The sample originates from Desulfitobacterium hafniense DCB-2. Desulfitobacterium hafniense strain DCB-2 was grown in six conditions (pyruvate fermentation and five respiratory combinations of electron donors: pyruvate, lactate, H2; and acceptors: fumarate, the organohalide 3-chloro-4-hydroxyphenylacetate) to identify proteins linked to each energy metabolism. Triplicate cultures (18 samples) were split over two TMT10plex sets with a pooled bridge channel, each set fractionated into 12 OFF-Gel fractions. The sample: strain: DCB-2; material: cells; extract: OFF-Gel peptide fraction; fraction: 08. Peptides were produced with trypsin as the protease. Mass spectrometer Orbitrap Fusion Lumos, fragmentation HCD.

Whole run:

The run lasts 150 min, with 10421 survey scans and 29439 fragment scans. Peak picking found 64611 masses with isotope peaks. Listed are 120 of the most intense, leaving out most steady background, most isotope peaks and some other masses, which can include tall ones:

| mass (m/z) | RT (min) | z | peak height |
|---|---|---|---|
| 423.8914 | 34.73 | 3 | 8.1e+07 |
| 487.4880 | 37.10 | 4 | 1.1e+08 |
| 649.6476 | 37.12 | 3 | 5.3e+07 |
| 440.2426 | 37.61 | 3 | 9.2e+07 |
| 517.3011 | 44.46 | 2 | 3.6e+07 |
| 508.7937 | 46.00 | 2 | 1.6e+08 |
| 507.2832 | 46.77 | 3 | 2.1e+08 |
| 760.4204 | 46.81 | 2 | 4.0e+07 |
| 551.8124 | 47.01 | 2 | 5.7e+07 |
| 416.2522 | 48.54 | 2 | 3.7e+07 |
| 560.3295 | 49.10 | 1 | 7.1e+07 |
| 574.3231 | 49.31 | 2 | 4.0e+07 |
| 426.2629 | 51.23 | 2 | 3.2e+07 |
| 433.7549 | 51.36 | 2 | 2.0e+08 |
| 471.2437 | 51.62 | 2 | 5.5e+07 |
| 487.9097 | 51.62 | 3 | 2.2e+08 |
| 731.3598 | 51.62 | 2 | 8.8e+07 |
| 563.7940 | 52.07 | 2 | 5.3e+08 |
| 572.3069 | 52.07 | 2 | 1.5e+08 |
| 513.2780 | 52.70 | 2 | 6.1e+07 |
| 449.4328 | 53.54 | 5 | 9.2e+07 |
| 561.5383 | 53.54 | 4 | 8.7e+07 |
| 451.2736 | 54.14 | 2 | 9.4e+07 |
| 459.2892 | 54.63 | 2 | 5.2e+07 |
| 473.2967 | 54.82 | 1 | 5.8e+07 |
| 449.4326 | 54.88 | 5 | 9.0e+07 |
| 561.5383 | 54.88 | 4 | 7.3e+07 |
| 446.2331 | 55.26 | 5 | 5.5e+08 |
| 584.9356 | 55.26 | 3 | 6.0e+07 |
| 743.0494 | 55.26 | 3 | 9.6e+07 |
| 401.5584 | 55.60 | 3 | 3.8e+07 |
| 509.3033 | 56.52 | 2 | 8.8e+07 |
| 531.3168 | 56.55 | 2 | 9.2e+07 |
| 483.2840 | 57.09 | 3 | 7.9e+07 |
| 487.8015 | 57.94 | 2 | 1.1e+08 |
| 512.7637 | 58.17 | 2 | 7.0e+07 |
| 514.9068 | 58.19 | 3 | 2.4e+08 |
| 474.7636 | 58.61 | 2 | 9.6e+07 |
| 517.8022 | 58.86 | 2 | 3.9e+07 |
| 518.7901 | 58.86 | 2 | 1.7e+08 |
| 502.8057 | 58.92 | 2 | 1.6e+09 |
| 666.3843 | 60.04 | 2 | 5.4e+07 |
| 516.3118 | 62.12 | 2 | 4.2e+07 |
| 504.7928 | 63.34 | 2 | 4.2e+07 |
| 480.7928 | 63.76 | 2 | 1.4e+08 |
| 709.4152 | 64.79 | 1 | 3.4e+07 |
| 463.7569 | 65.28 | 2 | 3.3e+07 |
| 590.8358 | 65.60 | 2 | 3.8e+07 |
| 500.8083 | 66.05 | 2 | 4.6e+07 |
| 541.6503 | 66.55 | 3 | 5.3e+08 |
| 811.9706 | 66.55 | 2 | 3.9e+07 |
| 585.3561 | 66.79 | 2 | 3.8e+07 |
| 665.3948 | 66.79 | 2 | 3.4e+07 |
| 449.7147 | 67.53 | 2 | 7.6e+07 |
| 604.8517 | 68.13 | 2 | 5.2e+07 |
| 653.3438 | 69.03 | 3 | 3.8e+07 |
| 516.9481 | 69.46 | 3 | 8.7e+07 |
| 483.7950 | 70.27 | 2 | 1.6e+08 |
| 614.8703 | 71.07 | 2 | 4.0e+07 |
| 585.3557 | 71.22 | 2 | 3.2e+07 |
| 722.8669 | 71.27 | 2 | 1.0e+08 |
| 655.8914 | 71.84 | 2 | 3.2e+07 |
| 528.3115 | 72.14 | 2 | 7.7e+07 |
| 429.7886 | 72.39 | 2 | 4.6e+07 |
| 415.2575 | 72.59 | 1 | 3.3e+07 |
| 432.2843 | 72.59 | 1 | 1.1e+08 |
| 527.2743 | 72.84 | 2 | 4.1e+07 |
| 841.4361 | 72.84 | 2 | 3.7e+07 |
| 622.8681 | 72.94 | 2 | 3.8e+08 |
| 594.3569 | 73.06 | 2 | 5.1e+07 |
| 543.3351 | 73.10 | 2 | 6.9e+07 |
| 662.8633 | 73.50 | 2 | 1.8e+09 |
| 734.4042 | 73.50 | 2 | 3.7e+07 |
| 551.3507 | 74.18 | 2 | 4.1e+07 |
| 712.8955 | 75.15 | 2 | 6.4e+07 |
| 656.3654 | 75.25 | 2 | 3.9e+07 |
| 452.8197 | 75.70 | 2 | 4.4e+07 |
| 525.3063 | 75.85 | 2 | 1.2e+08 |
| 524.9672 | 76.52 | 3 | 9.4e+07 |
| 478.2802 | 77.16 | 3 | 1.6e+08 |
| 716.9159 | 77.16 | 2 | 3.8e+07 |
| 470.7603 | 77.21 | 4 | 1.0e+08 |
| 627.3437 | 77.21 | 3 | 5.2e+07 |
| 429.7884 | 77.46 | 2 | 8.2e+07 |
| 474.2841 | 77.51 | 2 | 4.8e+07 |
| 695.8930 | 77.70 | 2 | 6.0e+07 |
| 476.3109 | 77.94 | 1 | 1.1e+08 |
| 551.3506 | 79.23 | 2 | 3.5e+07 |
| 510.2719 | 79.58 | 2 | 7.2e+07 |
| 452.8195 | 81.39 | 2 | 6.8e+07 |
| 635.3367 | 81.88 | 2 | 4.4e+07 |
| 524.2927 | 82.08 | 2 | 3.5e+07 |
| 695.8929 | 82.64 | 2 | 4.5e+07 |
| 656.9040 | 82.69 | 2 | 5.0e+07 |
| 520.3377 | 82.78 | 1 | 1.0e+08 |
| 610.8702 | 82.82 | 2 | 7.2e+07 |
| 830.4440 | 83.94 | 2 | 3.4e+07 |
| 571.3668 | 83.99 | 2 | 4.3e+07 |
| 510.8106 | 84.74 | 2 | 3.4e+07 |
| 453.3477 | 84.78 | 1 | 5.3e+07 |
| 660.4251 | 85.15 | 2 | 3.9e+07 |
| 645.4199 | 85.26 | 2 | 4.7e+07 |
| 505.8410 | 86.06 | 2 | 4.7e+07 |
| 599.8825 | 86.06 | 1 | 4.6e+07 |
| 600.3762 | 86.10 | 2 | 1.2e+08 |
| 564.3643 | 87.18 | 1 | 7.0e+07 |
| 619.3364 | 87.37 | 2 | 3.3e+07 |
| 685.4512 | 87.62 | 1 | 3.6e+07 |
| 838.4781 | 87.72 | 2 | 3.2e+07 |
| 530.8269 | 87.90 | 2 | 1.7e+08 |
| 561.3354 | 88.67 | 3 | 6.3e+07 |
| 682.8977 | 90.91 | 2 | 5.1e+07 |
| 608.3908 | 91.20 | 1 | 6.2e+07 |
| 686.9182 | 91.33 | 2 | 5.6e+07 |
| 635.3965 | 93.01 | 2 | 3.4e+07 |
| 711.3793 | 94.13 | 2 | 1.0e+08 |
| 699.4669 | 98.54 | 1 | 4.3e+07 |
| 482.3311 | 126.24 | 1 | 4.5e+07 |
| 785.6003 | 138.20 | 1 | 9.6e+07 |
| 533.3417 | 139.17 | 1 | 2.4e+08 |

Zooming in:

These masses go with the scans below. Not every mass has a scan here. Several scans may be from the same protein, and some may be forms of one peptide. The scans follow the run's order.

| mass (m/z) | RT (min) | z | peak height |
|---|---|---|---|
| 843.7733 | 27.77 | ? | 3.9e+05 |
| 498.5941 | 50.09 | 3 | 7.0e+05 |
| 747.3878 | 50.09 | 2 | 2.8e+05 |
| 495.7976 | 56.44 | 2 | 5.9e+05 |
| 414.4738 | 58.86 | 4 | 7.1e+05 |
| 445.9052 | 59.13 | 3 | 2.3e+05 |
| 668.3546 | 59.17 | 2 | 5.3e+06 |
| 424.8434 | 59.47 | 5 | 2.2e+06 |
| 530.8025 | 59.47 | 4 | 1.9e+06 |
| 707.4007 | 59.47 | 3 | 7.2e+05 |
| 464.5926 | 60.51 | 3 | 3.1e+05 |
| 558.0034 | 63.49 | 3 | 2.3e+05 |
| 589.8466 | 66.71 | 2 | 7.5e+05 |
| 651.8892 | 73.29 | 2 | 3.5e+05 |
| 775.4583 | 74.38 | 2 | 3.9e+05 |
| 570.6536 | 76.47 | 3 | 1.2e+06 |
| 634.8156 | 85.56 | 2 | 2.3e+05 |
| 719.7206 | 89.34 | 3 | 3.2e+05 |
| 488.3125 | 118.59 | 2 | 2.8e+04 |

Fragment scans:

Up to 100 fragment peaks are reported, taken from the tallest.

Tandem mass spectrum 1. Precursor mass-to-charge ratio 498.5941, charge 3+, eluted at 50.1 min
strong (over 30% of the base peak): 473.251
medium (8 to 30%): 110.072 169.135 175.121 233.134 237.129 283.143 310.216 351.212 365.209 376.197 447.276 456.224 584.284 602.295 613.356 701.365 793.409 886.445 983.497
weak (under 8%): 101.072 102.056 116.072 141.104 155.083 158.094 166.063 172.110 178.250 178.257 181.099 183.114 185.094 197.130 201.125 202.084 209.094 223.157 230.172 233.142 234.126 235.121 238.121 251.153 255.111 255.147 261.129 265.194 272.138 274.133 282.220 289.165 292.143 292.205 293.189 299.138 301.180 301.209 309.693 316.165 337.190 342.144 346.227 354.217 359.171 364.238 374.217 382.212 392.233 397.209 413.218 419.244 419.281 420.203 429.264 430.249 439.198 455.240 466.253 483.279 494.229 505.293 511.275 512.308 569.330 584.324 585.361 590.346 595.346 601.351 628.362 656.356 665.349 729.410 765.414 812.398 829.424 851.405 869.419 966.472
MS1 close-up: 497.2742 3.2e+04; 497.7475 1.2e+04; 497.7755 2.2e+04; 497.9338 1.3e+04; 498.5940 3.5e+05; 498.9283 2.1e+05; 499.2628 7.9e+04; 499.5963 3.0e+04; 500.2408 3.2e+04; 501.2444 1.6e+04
Top candidate: M[Oxidation]IIHPGQVEPSNR
Assignment confidence: confident
Source protein: Citryl-CoA lyase (Dhaf_3086, B8G048)
Explained peaks:
175.121 y(1)
289.165 y(2)
376.197 y(3)
473.251 y(4)
237.129 y(4)++
602.295 y(5)
701.365 y(6)
829.424 y(7)
886.445 y(8)
983.497 y(9)
261.129 b(2)
374.217 b(3)
511.275 b(4)
665.349 b(6)
793.409 b(7)
397.209 b(7)++
158.094 y(1)-NH3
272.138 y(2)-NH3
359.171 y(3)-NH3
455.240 y(4)-H2O
456.224 y(4)-NH3
584.284 y(5)-H2O
812.398 y(7)-NH3
869.419 y(8)-NH3
966.472 y(9)-NH3
197.130 b(2)-CH4SO
310.216 b(3)-CH4SO
447.276 b(4)-CH4SO
601.351 b(6)-CH4SO
729.410 b(7)-CH4SO
233.134 a(2)
483.279 a(4)
765.414 a(7)
155.083 PG internal
185.094 PS internal
202.084 SN internal
223.157 IH-CO internal
235.121 HP internal
251.153 IH internal
283.143 PGQ internal
292.143 HPG internal
299.138 PSN internal
364.238 IIH internal
382.212 PGQV internal
420.203 HPGQ internal
101.072 immonium Q
102.056 immonium E
110.072 immonium H

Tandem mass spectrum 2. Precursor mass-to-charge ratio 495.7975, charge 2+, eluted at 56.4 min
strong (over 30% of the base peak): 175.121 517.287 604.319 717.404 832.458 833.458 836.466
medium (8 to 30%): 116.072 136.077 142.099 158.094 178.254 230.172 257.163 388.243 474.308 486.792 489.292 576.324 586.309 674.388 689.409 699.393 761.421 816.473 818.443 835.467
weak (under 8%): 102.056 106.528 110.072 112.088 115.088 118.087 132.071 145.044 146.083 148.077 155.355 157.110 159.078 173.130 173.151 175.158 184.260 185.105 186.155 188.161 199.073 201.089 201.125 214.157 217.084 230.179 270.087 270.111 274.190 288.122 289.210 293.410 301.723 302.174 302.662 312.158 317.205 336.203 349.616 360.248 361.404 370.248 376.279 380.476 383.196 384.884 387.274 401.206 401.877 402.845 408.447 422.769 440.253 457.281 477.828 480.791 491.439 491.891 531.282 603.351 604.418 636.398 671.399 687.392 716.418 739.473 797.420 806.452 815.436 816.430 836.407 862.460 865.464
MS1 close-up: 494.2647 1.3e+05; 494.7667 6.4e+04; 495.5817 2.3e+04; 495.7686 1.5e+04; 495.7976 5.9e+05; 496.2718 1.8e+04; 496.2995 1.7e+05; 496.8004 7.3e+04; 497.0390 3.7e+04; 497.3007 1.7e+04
Top candidate: [TMT6plex]-SAESIVR
Assignment confidence: confident
Source protein: Radical SAM domain protein (Dhaf_3126, B8G088)
Explained peaks:
175.121 y(1)
274.190 y(2)
387.274 y(3)
474.308 y(4)
603.351 y(5)
674.388 y(6)
317.205 b(1)
388.243 b(2)
517.287 b(3)
604.319 b(4)
717.404 b(5)
816.473 b(6)
157.110 y(1)-H2O
158.094 y(1)-NH3
257.163 y(2)-NH3
370.248 y(3)-NH3
457.281 y(4)-NH3
586.309 b(4)-H2O
699.393 b(5)-H2O
289.210 a(1)
360.248 a(2)
489.292 a(3)
576.324 a(4)
689.409 a(5)
486.792 precursor-H2O++
173.130 SI-CO internal
199.073 ES-H2O internal
201.089 AE internal
201.125 SI internal
217.084 ES internal
270.111 AES-H2O internal
288.122 AES internal
401.206 AESI internal
102.056 immonium E
112.088 immonium R-NH3
230.172 whole tag

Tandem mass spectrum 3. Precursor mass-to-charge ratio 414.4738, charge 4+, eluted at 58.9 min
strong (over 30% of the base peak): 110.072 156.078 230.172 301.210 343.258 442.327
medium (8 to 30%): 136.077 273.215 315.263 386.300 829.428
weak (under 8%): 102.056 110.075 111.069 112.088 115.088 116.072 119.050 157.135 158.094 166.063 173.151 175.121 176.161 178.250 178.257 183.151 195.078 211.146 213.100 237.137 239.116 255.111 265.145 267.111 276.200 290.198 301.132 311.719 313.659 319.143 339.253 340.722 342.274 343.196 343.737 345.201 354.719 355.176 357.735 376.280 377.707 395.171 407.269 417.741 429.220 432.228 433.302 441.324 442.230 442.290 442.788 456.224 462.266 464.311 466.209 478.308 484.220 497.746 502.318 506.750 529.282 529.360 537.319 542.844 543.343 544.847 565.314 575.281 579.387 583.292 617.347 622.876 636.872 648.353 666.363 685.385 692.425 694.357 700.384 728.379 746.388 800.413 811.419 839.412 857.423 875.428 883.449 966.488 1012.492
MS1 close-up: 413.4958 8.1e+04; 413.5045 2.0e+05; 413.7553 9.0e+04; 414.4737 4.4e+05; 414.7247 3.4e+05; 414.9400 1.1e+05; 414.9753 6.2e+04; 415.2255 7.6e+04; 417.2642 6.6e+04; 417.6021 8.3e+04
Top candidate: [TMT6plex]-LVHEM[Oxidation]DRPLYH
Assignment confidence: confident
Source protein: UPF0182 protein DSY1630 (DSY1630, Q24X23)
Explained peaks:
156.078 y(1)
319.143 y(2)
432.228 y(3)
529.282 y(4)
265.145 y(4)++
685.385 y(5)
343.196 y(5)++
800.413 y(6)
343.258 b(1)
442.327 b(2)
579.387 b(3)
290.198 b(3)++
354.719 b(4)++
301.132 y(2)-H2O
883.449 y(7)-CH4SO
1012.492 y(8)-CH4SO
315.263 a(1)
183.151 PL-CO internal
211.146 PL internal
237.137 VH internal
239.116 HE-CO internal
267.111 HE internal
102.056 immonium E
110.072 immonium H
112.088 immonium R-NH3
136.077 immonium Y
230.172 whole tag

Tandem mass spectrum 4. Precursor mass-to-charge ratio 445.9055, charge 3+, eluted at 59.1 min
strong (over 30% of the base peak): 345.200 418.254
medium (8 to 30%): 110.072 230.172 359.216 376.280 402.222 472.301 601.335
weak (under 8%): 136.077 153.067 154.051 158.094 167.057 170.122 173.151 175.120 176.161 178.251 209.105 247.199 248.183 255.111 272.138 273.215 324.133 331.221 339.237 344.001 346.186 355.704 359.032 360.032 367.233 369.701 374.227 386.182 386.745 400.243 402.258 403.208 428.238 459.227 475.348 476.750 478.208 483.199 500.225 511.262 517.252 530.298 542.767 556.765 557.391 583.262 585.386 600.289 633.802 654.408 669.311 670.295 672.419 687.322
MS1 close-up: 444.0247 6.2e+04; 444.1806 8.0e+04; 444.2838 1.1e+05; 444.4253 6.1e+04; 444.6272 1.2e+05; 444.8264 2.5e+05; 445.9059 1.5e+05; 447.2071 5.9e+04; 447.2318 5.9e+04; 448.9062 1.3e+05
Top candidate: [TMT6plex]-ELISM[Oxidation]NGGNR
Assignment confidence: confident
Source protein: Mycofactocin maturase MftC (Dhaf_3352, B8G2M0)
Explained peaks:
175.120 y(1)
346.186 y(3)
403.208 y(4)
517.252 y(5)
359.216 b(1)
472.301 b(2)
585.386 b(3)
672.419 b(4)
158.094 y(1)-NH3
272.138 y(2)-NH3
386.182 y(4)-NH3
500.225 y(5)-NH3
600.289 y(6)-CH4SO
324.133 y(6)-NH3++
687.322 y(7)-CH4SO
654.408 b(4)-H2O
331.221 a(1)
557.391 a(3)
230.172 whole tag

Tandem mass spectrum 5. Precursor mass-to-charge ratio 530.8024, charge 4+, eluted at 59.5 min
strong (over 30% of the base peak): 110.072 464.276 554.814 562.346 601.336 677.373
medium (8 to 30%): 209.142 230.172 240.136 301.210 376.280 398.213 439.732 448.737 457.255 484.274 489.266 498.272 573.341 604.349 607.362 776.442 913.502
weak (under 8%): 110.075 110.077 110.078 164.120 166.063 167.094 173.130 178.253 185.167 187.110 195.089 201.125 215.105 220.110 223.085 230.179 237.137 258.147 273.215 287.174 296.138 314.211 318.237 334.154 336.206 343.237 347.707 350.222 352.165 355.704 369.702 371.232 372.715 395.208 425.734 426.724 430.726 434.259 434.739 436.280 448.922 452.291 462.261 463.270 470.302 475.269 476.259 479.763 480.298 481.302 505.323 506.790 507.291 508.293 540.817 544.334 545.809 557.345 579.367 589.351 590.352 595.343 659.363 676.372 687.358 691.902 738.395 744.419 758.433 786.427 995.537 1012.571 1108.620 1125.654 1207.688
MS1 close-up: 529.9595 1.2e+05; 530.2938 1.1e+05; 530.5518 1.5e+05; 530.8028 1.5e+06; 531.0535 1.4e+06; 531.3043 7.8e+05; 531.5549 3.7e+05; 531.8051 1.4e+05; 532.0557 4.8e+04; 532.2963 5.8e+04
Top candidate: [TMT6plex]-AYHHGTVLVHVDGEK[TMT6plex]
Assignment confidence: confident
Source protein: lipoate--protein ligase (Dhaf_2894, B8FYJ4)
Explained peaks:
376.280 y(1)
505.323 y(2)
562.346 y(3)
677.373 y(4)
776.442 y(5)
913.502 y(6)
457.255 y(6)++
1012.571 y(7)
506.790 y(7)++
1125.654 y(8)
691.902 y(11)++
507.291 y(12)+++
301.210 b(1)
464.276 b(2)
601.336 b(3)
738.395 b(4)
369.702 b(4)++
398.213 b(5)++
448.737 b(6)++
995.537 b(7)
498.272 b(7)++
1108.620 b(8)
554.814 b(8)++
1207.688 b(9)
604.349 b(9)++
448.922 b(10)+++
544.334 y(3)-H2O
659.363 y(4)-H2O
758.433 y(5)-H2O
439.732 b(6)-H2O++
489.266 b(7)-H2O++
545.809 b(8)-H2O++
595.343 b(9)-H2O++
273.215 a(1)
436.280 a(2)
573.341 a(3)
167.094 HG-CO internal
173.130 TV-CO internal
187.110 VD-CO internal
195.089 HG internal
201.125 TV internal
209.142 VH-CO internal
215.105 VD internal
237.137 VH internal
240.136 GTV-H2O internal
258.147 GTV internal
296.138 HGT internal
314.211 TVL internal
336.206 VHV internal
350.222 LVH internal
352.165 HVD internal
371.232 GTVL internal
395.208 HGTV internal
110.072 immonium H
230.172 whole tag

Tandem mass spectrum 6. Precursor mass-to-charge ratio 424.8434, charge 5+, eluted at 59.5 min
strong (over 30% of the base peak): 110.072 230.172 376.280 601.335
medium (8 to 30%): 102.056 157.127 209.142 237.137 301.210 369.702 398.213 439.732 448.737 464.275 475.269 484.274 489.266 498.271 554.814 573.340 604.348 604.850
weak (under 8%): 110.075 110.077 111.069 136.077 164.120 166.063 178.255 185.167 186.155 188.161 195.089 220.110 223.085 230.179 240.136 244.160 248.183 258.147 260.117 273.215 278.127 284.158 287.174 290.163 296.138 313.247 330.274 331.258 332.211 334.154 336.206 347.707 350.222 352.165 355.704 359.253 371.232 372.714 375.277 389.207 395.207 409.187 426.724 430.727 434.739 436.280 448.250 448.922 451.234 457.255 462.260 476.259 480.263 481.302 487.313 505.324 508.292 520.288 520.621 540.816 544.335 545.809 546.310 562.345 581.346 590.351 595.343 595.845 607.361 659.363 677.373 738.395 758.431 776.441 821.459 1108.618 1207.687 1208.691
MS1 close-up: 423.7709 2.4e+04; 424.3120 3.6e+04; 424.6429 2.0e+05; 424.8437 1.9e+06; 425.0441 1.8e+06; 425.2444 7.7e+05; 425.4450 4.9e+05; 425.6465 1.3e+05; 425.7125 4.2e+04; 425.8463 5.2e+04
Same neutral mass as scan 5, in a different charge state and at about the same time. Recurring here: scan 5's b(9)++, b(10)+++, y(1), y(2), y(3), y(4), y(5) and y(6)++.
Top candidate: [TMT6plex]-AYHHGTVLVHVDGEK[TMT6plex]
Assignment confidence: confident
Source protein: lipoate--protein ligase (Dhaf_2894, B8FYJ4)
Explained peaks:
376.280 y(1)
505.324 y(2)
562.345 y(3)
677.373 y(4)
776.441 y(5)
457.255 y(6)++
301.210 b(1)
464.275 b(2)
601.335 b(3)
738.395 b(4)
369.702 b(4)++
398.213 b(5)++
448.737 b(6)++
498.271 b(7)++
1108.618 b(8)
554.814 b(8)++
1207.687 b(9)
604.348 b(9)++
448.922 b(10)+++
520.288 b(12)+++
359.253 y(1)-NH3
487.313 y(2)-H2O
244.160 y(2)-H2O++
544.335 y(3)-H2O
659.363 y(4)-H2O
758.431 y(5)-H2O
448.250 y(6)-H2O++
389.207 b(5)-H2O++
439.732 b(6)-H2O++
489.266 b(7)-H2O++
545.809 b(8)-H2O++
595.343 b(9)-H2O++
273.215 a(1)
436.280 a(2)
573.340 a(3)
195.089 HG internal
209.142 VH-CO internal
237.137 VH internal
240.136 GTV-H2O internal
258.147 GTV internal
278.127 HGT-H2O internal
296.138 HGT internal
336.206 VHV internal
350.222 LVH internal
352.165 HVD internal
371.232 GTVL internal
395.207 HGTV internal
409.187 HVDG internal
451.234 VHVD internal
102.056 immonium E
110.072 immonium H
136.077 immonium Y
230.172 whole tag
520.621 b(12)+++ isotope
546.310 b(8)-H2O++ isotope
595.845 b(9)-H2O++ isotope
604.850 b(9)++ isotope
1208.691 b(9) isotope

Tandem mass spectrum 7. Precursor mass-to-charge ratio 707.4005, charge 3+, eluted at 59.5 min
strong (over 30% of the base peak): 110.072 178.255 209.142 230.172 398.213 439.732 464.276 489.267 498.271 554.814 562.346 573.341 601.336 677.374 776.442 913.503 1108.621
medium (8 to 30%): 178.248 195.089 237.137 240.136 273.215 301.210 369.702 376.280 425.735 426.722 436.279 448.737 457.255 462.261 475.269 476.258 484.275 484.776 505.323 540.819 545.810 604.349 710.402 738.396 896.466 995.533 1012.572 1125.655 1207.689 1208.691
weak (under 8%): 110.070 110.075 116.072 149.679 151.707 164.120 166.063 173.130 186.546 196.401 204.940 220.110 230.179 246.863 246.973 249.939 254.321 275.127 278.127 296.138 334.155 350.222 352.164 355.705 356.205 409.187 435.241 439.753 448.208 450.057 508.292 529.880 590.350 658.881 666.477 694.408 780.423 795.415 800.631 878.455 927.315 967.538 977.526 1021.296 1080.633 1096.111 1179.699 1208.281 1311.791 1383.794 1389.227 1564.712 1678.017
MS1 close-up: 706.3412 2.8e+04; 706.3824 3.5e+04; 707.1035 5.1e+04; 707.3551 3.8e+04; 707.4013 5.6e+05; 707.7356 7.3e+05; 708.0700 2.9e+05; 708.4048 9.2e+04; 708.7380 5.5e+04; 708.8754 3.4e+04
Same neutral mass as scan 5, in a different charge state and at about the same time. The peaks in common include scan 5's y(2), y(3), y(4), y(5), y(6), y(6)++, y(7) and y(8).
Top candidate: [TMT6plex]-AYHHGTVLVHVDGEK[TMT6plex]
Assignment confidence: confident
Source protein: lipoate--protein ligase (Dhaf_2894, B8FYJ4)
Explained peaks:
376.280 y(1)
505.323 y(2)
562.346 y(3)
677.374 y(4)
776.442 y(5)
913.503 y(6)
457.255 y(6)++
1012.572 y(7)
1125.655 y(8)
301.210 b(1)
464.276 b(2)
601.336 b(3)
738.396 b(4)
369.702 b(4)++
795.415 b(5)
398.213 b(5)++
896.466 b(6)
448.737 b(6)++
995.533 b(7)
498.271 b(7)++
1108.621 b(8)
554.814 b(8)++
1207.689 b(9)
604.349 b(9)++
878.455 b(6)-H2O
439.732 b(6)-H2O++
977.526 b(7)-H2O
489.267 b(7)-H2O++
545.810 b(8)-H2O++
273.215 a(1)
436.279 a(2)
573.341 a(3)
710.402 a(4)
967.538 a(7)
1080.633 a(8)
1179.699 a(9)
195.089 HG internal
209.142 VH-CO internal
237.137 VH internal
275.127 HH internal
278.127 HGT-H2O internal
296.138 HGT internal
350.222 LVH internal
352.164 HVD internal
409.187 HVDG internal
110.072 immonium H
230.172 whole tag
1208.691 b(9) isotope

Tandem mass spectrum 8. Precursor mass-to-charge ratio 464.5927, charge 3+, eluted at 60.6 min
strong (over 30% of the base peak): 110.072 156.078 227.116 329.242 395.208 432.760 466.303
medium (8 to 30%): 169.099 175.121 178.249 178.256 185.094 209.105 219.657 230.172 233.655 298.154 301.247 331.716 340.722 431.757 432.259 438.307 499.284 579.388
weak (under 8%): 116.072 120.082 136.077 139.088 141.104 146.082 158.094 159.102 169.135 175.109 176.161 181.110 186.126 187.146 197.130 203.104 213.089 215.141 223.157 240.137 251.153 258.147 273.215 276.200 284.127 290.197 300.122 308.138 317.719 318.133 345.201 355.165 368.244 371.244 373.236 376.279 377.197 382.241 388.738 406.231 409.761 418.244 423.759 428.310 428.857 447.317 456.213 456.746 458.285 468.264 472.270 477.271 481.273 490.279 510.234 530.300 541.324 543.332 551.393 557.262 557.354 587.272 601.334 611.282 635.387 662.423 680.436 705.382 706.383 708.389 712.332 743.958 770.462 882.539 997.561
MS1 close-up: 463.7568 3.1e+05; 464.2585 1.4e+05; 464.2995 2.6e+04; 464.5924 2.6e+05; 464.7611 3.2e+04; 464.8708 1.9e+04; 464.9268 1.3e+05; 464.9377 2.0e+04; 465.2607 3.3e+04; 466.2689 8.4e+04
Top candidate: [TMT6plex]-VHLTTTDPAAH
Assignment confidence: confident
Source protein: Arsenite-activated ATPase ArsA (Dhaf_1189, B8G132)
Explained peaks:
156.078 y(1)
227.116 y(2)
298.154 y(3)
395.208 y(4)
510.234 y(5)
611.282 y(6)
712.332 y(7)
329.242 b(1)
466.303 b(2)
233.655 b(2)++
579.388 b(3)
290.197 b(3)++
680.436 b(4)
340.722 b(4)++
882.539 b(6)
997.561 b(7)
499.284 b(7)++
209.105 y(2)-H2O
377.197 y(4)-H2O
662.423 b(4)-H2O
331.716 b(4)-H2O++
382.241 b(5)-H2O++
432.760 b(6)-H2O++
490.279 b(7)-H2O++
301.247 a(1)
438.307 a(2)
551.393 a(3)
141.104 PA-CO internal
169.099 PA internal
175.109 TT-CO internal
185.094 DP-CO internal
187.146 LT-CO internal
197.130 LT-H2O internal
203.104 TT internal
213.089 DP internal
215.141 LT internal
223.157 HL-CO internal
240.137 PAA internal
251.153 HL internal
284.127 DPA internal
300.122 TTD-H2O internal
318.133 TTD internal
355.165 DPAA internal
110.072 immonium H
230.172 whole tag

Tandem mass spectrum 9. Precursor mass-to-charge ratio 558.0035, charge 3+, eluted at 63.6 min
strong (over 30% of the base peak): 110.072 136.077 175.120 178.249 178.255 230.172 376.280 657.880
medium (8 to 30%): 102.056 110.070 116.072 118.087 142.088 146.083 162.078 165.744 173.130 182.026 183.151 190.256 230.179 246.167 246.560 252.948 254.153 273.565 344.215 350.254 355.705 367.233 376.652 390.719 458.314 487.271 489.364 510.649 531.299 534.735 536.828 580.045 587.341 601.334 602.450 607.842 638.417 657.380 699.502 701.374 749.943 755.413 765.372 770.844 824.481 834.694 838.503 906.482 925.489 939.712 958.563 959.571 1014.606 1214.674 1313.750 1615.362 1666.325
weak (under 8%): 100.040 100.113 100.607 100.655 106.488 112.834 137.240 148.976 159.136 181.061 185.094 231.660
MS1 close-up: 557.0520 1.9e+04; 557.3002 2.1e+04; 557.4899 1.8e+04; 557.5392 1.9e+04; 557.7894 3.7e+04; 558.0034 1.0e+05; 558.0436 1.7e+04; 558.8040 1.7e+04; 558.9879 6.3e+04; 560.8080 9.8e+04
Top candidate: unidentified

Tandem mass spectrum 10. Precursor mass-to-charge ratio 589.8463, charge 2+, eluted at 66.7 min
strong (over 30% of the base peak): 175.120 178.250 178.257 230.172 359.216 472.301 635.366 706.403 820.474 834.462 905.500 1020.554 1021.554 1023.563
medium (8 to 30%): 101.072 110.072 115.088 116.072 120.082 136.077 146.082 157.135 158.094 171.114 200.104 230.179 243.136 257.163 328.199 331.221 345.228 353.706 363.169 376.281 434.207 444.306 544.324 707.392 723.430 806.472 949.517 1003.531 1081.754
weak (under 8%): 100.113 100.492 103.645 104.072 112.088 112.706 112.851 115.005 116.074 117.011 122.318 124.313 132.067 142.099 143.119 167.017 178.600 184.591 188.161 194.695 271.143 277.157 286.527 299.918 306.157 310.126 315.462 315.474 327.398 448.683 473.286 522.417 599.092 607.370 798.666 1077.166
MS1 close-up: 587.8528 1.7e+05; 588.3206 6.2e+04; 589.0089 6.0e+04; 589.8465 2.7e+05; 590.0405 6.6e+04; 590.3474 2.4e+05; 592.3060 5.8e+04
Top candidate: [TMT6plex]-EIYAQAVR
Assignment confidence: confident
Source protein: Arsenite-activated ATPase ArsA (Dhaf_1189, B8G132)
Explained peaks:
175.120 y(1)
345.228 y(3)
473.286 y(4)
544.324 y(5)
707.392 y(6)
820.474 y(7)
359.216 b(1)
472.301 b(2)
635.366 b(3)
706.403 b(4)
834.462 b(5)
905.500 b(6)
158.094 y(1)-NH3
257.163 y(2)-NH3
328.199 y(3)-NH3
331.221 a(1)
444.306 a(2)
607.370 a(3)
806.472 a(5)
143.119 AV-CO internal
171.114 AV internal
200.104 AQ internal
271.143 AQA internal
277.157 IY internal
363.169 YAQ internal
434.207 YAQA internal
101.072 immonium Q
112.088 immonium R-NH3
136.077 immonium Y
230.172 whole tag

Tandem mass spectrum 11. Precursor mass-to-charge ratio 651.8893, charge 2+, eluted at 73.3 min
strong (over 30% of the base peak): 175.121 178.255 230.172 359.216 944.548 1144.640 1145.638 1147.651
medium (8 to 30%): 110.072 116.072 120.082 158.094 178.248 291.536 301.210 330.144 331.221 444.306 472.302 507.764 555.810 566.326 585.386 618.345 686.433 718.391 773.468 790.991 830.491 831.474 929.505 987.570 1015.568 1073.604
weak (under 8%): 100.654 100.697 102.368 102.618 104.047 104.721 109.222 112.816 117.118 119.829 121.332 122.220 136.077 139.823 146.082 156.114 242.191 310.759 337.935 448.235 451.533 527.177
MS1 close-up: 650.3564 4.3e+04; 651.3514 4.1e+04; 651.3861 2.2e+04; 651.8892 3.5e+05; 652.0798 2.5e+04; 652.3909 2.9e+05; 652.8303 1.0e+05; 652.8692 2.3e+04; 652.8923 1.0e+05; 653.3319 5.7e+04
Top candidate: [TMT6plex]-ELITSGNAIR
Assignment confidence: confident
Source protein: Amidohydrolase 2 (Dhaf_1832, B8FQI4)
Explained peaks:
175.121 y(1)
718.391 y(7)
831.474 y(8)
359.216 b(1)
472.302 b(2)
585.386 b(3)
686.433 b(4)
773.468 b(5)
830.491 b(6)
1015.568 b(8)
158.094 y(1)-NH3
331.221 a(1)
444.306 a(2)
987.570 a(8)
330.144 SGNA internal
230.172 whole tag

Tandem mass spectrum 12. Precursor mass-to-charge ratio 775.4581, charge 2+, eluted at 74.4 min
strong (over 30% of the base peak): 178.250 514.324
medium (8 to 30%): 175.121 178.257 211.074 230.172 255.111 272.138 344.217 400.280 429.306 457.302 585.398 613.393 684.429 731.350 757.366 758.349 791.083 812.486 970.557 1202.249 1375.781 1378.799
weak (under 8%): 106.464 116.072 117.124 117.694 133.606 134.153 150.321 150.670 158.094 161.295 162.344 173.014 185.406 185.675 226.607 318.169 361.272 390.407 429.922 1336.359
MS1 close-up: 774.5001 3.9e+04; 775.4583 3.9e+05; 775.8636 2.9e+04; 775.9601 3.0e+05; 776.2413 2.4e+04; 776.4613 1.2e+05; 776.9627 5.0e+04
Top candidate: unassigned

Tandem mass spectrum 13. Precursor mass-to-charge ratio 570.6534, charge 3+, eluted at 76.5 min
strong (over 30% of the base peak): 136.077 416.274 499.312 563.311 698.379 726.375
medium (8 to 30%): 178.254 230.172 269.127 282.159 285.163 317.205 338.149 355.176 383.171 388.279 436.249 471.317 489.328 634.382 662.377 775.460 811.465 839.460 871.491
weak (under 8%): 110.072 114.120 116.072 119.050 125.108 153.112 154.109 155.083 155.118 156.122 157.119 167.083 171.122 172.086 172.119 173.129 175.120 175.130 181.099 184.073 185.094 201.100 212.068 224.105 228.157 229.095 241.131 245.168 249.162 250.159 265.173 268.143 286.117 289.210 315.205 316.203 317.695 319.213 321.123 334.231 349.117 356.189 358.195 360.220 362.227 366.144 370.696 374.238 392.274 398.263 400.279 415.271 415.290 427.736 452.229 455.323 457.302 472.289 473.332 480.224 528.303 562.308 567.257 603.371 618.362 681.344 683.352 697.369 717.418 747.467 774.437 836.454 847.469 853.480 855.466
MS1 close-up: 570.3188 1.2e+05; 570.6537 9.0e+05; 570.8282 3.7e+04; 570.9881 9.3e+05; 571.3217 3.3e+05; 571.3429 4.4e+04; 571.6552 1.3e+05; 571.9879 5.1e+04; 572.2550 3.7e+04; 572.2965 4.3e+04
Top candidate: [TMT6plex]-SVM[Oxidation]YIPGNNP[Oxidation]K[TMT6plex]
Assignment confidence: probable
Source protein: Citryl-CoA lyase (Dhaf_3086, B8G048)
Explained peaks:
489.328 y(2)
245.168 y(2)++
603.371 y(3)
717.418 y(4)
774.437 y(5)
871.491 y(6)
436.249 y(6)++
317.205 b(1)
416.274 b(2)
563.311 b(3)
726.375 b(4)
839.460 b(5)
471.317 y(2)-H2O
427.736 y(6)-NH3++
398.263 b(2)-H2O
499.312 b(3)-CH4SO
662.377 b(4)-CH4SO
775.460 b(5)-CH4SO
289.210 a(1)
388.279 a(2)
698.379 a(4)
811.465 a(5)
155.083 PG internal
201.100 NN-CO internal
229.095 NN internal
269.127 PGN internal
286.117 GNN internal
383.171 PGNN internal
136.077 immonium Y
230.172 whole tag

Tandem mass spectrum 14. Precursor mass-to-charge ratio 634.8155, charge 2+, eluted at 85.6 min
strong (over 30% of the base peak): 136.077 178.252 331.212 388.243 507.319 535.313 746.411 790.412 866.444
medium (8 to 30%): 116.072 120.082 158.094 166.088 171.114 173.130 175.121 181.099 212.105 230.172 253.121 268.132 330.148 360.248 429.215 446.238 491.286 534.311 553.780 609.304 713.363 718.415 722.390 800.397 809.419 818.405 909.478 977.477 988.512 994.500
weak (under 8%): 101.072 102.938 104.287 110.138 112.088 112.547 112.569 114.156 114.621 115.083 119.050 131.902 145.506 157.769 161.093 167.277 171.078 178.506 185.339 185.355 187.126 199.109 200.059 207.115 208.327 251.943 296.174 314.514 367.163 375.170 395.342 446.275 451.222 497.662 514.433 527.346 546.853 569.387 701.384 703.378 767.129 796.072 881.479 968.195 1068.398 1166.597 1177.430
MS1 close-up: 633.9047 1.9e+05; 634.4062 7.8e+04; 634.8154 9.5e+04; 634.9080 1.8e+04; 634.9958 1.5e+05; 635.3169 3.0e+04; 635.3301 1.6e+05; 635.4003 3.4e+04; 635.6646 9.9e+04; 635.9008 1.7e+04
Top candidate: unidentified

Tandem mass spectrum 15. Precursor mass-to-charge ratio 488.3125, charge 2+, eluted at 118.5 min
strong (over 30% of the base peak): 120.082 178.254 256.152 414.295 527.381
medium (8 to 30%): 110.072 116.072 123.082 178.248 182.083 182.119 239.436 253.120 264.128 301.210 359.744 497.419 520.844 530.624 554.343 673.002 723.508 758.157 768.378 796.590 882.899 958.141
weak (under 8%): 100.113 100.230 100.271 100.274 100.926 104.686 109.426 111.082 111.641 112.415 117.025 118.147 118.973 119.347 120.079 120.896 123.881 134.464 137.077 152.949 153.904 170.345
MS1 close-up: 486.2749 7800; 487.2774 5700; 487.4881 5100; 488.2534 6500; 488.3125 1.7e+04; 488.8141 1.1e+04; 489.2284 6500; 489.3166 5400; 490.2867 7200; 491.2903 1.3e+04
Top candidate: no reliable match

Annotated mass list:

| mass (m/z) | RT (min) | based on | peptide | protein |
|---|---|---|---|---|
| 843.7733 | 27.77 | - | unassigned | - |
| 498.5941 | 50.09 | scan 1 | M[Oxidation]IIHPGQVEPSNR | Citryl-CoA lyase (B8G048) |
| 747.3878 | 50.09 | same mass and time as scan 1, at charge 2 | M[Oxidation]IIHPGQVEPSNR | Citryl-CoA lyase (B8G048) |
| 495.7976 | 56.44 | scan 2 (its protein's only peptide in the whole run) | [TMT6plex]-SAESIVR | Radical SAM domain protein (B8G088) (rests on one peptide) |
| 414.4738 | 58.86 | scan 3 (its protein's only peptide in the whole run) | [TMT6plex]-LVHEM[Oxidation]DRPLYH | DSY1630 (rests on one peptide) |
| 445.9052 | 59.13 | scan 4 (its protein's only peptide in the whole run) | [TMT6plex]-ELISM[Oxidation]NGGNR | Mycofactocin maturase MftC (B8G2M0) (rests on one peptide) |
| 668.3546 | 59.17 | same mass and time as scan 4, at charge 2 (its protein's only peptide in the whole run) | [TMT6plex]-ELISM[Oxidation]NGGNR | Mycofactocin maturase MftC (B8G2M0) (rests on one peptide) |
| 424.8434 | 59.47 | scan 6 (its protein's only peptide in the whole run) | [TMT6plex]-AYHHGTVLVHVDGEK[TMT6plex] | lipoate--protein ligase (B8FYJ4) (rests on one peptide) |
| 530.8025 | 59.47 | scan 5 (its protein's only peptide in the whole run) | [TMT6plex]-AYHHGTVLVHVDGEK[TMT6plex] | lipoate--protein ligase (B8FYJ4) (rests on one peptide) |
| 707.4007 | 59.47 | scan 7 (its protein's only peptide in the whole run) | [TMT6plex]-AYHHGTVLVHVDGEK[TMT6plex] | lipoate--protein ligase (B8FYJ4) (rests on one peptide) |
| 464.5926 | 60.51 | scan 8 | [TMT6plex]-VHLTTTDPAAH | Arsenite-activated ATPase ArsA (B8G132) |
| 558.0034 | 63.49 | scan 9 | unassigned | - |
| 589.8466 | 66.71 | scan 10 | [TMT6plex]-EIYAQAVR | Arsenite-activated ATPase ArsA (B8G132) |
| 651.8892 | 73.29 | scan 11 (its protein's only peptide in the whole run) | [TMT6plex]-ELITSGNAIR | Amidohydrolase 2 (B8FQI4) (rests on one peptide) |
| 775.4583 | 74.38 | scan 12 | unassigned | - |
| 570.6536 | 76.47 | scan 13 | [TMT6plex]-SVM[Oxidation]YIPGNNP[Oxidation]K[TMT6plex] | Citryl-CoA lyase (B8G048) |
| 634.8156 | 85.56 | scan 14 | unassigned | - |
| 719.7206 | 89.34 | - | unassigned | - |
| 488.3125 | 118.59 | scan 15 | unassigned | - |

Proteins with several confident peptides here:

- Scans 1 and 13: 2 peptides of Citryl-CoA lyase (Dhaf_3086, B8G048). These scans cover residues 6-16 and 220-232 of its 295 residues.
- Scans 8 and 10: 2 peptides of Arsenite-activated ATPase ArsA (Dhaf_1189, B8G132). These scans cover residues 188-195 and 356-366 of its 578 residues.